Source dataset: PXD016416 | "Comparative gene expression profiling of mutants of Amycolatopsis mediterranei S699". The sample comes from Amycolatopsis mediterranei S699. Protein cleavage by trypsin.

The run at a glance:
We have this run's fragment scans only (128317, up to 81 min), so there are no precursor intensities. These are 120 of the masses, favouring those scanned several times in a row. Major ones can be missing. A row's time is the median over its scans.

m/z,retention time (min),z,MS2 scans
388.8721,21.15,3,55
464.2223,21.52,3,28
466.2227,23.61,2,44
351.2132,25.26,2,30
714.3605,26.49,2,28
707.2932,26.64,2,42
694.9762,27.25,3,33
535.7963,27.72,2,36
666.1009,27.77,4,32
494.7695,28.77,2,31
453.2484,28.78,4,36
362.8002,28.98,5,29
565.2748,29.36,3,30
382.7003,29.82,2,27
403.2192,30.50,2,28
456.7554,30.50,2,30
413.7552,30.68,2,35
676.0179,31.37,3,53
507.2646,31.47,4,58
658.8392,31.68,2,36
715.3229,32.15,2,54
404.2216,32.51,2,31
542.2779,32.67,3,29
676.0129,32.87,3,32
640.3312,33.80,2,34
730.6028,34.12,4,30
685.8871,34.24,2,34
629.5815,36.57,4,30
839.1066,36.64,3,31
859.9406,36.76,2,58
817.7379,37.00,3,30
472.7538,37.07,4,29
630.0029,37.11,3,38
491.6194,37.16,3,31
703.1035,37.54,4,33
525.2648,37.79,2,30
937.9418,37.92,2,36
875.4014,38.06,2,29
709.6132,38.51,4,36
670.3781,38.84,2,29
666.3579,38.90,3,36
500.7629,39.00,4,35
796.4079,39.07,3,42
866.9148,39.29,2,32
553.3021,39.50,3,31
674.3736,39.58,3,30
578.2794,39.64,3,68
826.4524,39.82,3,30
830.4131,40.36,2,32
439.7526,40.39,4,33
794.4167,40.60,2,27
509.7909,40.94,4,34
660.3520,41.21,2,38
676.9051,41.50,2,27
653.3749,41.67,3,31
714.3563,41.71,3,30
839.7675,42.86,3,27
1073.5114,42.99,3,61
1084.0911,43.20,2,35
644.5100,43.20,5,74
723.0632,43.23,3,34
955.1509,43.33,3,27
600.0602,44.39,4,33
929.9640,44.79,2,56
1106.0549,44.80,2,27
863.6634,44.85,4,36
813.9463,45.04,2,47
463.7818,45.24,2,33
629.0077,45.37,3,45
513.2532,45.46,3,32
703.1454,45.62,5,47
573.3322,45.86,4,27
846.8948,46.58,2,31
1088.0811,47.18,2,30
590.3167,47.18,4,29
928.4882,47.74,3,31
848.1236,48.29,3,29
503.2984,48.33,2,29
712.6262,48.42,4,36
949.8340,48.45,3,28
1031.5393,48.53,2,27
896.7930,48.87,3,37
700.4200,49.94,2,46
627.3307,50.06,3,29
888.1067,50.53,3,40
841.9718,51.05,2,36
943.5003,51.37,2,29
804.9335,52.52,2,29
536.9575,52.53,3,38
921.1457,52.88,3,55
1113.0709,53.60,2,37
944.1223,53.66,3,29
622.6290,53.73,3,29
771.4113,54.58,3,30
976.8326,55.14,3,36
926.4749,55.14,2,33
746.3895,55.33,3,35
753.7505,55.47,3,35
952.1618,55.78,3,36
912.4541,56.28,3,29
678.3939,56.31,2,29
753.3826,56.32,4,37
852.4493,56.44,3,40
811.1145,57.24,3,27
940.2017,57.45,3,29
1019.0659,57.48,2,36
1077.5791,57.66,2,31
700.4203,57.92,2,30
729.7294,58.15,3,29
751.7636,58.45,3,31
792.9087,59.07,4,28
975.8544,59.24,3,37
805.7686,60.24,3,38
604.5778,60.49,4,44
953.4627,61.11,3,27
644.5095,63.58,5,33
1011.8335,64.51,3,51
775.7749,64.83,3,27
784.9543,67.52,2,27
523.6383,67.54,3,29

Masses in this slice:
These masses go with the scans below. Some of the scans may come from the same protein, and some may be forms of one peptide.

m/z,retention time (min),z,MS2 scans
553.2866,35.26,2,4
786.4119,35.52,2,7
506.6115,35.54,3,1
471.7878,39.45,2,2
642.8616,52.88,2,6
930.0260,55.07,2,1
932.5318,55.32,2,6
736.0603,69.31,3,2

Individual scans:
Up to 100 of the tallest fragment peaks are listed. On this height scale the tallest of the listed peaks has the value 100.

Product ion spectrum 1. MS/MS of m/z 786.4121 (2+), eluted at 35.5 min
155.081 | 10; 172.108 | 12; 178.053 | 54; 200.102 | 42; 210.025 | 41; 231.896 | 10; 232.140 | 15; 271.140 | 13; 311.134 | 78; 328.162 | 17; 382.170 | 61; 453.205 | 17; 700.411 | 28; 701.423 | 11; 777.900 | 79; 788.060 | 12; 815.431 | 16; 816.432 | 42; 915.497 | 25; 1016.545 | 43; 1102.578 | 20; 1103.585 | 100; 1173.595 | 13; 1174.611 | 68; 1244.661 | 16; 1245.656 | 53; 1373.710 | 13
Peak labels:
  172.108 a2
  200.102 b2
  232.140 y2
  271.140 int AQA
  311.134 b3-NH3
  328.162 b3
  382.170 b4-NH3
  453.205 b5-NH3
  700.411 y6
  777.900 p-NH3 2+
  815.431 y7
  1102.578 y10
  1244.661 y12
Likeliest peptide: QAQAASTVDNQLLGR
Confidence: 90%
Source protein: 6-deoxyerythronolide-B synthase (RAM_03170, A0A9R0NR77)

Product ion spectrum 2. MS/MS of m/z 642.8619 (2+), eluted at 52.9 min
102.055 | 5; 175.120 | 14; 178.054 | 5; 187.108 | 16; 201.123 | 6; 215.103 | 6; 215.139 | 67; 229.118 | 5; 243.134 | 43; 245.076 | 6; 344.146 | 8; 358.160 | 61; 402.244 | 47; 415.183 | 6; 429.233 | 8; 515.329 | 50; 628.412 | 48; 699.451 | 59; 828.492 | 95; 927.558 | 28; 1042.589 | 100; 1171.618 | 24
Peak labels:
  102.055 Imm-E
  175.120 y1
  187.108 int DV-CO
  201.123 int VE-CO
  215.103 int DV
  215.139 a2
  229.118 int VE
  243.134 b2
  245.076 int ED
  344.146 int EDV
  358.160 b3
  402.244 y4
  415.183 int DVEA
  515.329 y5
  628.412 y6
  699.451 y7
  828.492 y8
  927.558 y9
  1042.589 y10
Likeliest peptide: LEDVEALLGGLR
Confidence: 99%
Source protein: 6-deoxyerythronolide-B synthase (RAM_03170, A0A9R0NR77)

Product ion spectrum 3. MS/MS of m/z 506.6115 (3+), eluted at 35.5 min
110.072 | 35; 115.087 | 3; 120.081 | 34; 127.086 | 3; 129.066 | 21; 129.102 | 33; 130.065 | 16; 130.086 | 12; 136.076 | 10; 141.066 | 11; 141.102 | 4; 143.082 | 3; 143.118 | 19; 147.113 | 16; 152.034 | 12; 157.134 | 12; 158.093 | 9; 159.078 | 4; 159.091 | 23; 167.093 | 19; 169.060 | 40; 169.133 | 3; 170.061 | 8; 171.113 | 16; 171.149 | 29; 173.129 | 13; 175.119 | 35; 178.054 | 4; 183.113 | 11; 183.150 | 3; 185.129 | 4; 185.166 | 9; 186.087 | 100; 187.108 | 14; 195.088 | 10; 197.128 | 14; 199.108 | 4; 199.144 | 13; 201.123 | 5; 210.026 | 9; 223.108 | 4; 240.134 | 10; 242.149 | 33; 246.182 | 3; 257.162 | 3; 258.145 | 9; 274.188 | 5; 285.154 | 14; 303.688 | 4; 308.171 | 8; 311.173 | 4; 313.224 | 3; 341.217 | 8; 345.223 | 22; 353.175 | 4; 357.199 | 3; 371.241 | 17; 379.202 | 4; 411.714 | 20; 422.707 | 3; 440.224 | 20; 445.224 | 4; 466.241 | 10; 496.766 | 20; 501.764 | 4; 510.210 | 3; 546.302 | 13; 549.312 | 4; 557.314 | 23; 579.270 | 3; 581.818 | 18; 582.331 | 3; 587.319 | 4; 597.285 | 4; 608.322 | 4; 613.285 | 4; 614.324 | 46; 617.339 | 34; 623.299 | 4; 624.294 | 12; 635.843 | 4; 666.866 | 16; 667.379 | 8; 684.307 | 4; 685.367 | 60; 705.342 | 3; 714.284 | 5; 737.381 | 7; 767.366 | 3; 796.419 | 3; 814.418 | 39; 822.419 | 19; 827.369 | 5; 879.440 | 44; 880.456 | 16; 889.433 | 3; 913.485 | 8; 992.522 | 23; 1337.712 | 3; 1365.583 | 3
Peak labels:
  110.072 Imm-H
  115.087 int AA-CO
  129.066 int AG
  143.082 int AA
  143.118 int VA-CO
  158.093 a2
  167.093 int GH-CO
  169.060 b2-NH3
  171.113 int VA
  175.119 y1
  186.087 b2
  195.088 int GH
  242.149 int VAA
  257.162 a3
  274.188 y2
  285.154 b3
  308.171 int LGH
  341.217 int VAAV
  345.223 y3
  411.714 y8 2+
  440.224 y9 2+
  496.766 y10 2+
  546.302 y11 2+
  581.818 y12 2+
  614.324 y6
  617.339 y13 2+
  666.866 y14 2+
  685.367 y7
  822.419 y8
  879.440 y9
  992.522 y10
Likeliest peptide: GQVAAVLGHAGPDAVR
Confidence: 99%
Source protein: 6-deoxyerythronolide-B synthase (RAM_03170, A0A9R0NR77)

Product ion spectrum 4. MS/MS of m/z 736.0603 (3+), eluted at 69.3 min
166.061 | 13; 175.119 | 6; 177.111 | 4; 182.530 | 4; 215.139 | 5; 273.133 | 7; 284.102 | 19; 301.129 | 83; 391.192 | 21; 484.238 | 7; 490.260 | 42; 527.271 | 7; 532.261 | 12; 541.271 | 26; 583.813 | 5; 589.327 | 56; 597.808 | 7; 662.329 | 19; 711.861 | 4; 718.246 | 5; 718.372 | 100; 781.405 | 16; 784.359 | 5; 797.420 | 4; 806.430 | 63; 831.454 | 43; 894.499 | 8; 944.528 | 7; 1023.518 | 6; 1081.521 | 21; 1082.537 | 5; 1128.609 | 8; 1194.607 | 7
Peak labels: no assignments
Likeliest peptide: no peptide assigned

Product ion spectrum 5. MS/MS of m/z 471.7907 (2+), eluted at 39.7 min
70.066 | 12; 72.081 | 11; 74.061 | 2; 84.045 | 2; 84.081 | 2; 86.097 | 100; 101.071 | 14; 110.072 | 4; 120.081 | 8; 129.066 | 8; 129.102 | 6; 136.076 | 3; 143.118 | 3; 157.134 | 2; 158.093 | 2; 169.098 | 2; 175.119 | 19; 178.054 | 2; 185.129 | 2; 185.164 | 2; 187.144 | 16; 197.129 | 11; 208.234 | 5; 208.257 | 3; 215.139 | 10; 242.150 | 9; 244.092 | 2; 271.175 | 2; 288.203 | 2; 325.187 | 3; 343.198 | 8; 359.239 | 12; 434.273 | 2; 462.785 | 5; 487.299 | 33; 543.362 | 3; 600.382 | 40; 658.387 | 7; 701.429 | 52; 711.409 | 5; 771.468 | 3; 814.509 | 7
Peak labels:
  74.061 Imm-T
  84.045 Imm-Q-NH3
  86.097 Imm-L/I
  101.071 a2
  129.066 b2
  157.134 int AL-CO
  158.093 y1-NH3
  175.119 y1
  185.129 int AL
  187.144 int LT-CO
  197.129 int LT-H2O
  215.139 int LT
  242.150 b3
  271.175 y2-NH3
  288.203 y2
  325.187 b4-H2O
  343.198 b4
  359.239 y3
  434.273 y8-H2O 2+
  462.785 p-H2O 2+
  487.299 y4
  600.382 y5
  701.429 y6
  814.509 y7
Likeliest peptide: GALTLQALR
Confidence: 99%
Source protein: Aminopeptidase N (RAM_02620, A0A9R0NR14)

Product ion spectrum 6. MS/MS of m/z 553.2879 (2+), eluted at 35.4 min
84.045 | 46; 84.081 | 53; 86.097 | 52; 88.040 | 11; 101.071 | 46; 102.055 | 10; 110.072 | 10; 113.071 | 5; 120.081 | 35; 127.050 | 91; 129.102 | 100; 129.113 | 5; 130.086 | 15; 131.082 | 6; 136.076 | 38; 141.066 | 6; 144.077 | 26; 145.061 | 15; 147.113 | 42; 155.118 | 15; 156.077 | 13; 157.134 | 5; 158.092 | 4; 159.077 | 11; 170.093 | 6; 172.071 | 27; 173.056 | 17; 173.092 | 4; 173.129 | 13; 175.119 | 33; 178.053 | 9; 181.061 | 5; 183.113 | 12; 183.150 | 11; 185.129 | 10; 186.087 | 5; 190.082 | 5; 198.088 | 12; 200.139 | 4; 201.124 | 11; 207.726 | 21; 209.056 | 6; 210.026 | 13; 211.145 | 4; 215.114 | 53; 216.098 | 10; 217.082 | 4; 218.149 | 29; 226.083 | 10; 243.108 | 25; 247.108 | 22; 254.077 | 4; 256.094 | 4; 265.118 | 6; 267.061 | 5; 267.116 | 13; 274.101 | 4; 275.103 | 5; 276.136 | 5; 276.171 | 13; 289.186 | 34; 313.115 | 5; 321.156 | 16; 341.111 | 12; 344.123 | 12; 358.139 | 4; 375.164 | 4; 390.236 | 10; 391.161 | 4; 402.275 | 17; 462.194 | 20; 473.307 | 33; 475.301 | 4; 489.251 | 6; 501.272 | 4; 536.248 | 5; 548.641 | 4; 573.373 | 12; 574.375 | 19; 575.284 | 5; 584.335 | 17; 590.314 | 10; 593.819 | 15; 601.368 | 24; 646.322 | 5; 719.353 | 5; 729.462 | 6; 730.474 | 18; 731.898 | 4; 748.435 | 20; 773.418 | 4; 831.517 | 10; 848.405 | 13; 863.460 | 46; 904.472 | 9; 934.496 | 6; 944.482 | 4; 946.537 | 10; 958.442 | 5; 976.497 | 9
Peak labels: no assignments
Likeliest peptide: none found

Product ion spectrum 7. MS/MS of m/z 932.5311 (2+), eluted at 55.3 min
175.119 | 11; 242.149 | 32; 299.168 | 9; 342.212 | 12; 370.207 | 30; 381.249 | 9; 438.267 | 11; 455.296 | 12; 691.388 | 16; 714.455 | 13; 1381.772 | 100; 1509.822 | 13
Peak labels:
  175.119 y1
  242.149 b3
  691.388 y12 2+
  714.455 y6
  1381.772 y12
  1509.822 y14
Likeliest peptide: LAGLGAPEQEALLVDLVR
Confidence: 90%
Source protein: 6-deoxyerythronolide-B synthase (RAM_03170, A0A9R0NR77)

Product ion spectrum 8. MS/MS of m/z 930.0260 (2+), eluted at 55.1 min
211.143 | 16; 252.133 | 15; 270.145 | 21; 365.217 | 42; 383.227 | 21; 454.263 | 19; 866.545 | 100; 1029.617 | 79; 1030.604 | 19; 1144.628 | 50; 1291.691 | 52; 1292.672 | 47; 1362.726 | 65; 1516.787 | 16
Peak labels:
  211.143 b2
  252.133 int PAT-H2O
  270.145 int PAT
  365.217 b4-H2O
  383.227 b4
  454.263 int PATLA
  866.545 y8
  1029.617 y9
  1144.628 y10
  1291.691 y11
  1362.726 y12
Likeliest peptide: LPATLAFDYPTPLVLAR isolated at M+1
Confidence: 90%
Source protein: 6-deoxyerythronolide-B synthase (RAM_03170, A0A9R0NR77)

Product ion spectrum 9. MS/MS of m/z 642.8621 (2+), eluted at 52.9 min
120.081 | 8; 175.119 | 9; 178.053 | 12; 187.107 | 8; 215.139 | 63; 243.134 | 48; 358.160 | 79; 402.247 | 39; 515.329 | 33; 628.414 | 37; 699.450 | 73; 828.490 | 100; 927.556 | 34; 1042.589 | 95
The same precursor as scan 2 and at about the same time. The peaks in common include scan 2's y1, y4, y5, y6, y7, y8, y9 and y10.
Peak labels:
  175.119 y1
  215.139 a2
  243.134 b2
  358.160 b3
  402.247 y4
  515.329 y5
  628.414 y6
  699.450 y7
  828.490 y8
  927.556 y9
  1042.589 y10
Likeliest peptide: LEDVEALLGGLR
Confidence: 99%
Source protein: 6-deoxyerythronolide-B synthase (RAM_03170, A0A9R0NR77)

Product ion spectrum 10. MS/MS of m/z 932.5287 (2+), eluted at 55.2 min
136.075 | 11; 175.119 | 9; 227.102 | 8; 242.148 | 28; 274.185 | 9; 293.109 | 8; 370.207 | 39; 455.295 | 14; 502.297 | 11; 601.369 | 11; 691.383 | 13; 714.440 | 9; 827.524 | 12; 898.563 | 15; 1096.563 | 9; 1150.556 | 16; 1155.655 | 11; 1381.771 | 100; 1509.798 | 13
The same precursor as scan 7 and at about the same time. Shared peaks include that scan's b3, y1, y6, y12, y12 2+ and y14.
Peak labels:
  175.119 y1
  227.102 int PE
  242.148 b3
  274.185 y2
  502.297 y4
  601.369 y5
  691.383 y12 2+
  714.440 y6
  827.524 y7
  898.563 y8
  1155.655 y10
  1381.771 y12
  1509.798 y14
Likeliest peptide: LAGLGAPEQEALLVDLVR
Confidence: 99%
Source protein: 6-deoxyerythronolide-B synthase (RAM_03170, A0A9R0NR77)

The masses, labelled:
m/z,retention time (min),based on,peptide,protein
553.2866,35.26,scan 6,unassigned,-
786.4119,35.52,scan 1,QAQAASTVDNQLLGR,6-deoxyerythronolide-B synthase (A0A9R0NR77)
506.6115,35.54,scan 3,GQVAAVLGHAGPDAVR,6-deoxyerythronolide-B synthase (A0A9R0NR77)
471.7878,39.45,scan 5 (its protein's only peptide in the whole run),GALTLQALR,Aminopeptidase N (A0A9R0NR14) (rests on one peptide)
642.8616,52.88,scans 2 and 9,LEDVEALLGGLR,6-deoxyerythronolide-B synthase (A0A9R0NR77)
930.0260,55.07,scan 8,LPATLAFDYPTPLVLAR isolated at M+1,6-deoxyerythronolide-B synthase (A0A9R0NR77)
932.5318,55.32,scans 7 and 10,LAGLGAPEQEALLVDLVR,6-deoxyerythronolide-B synthase (A0A9R0NR77)
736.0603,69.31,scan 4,unassigned,-

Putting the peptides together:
- Scans 1, 2, 3, 7, 8, 9 and 10: 5 peptides of 6-deoxyerythronolide-B synthase (RAM_03170, A0A9R0NR77). These scans cover residues 1548-1596, 1626-1642 and 1662-1673 of its 1728 residues.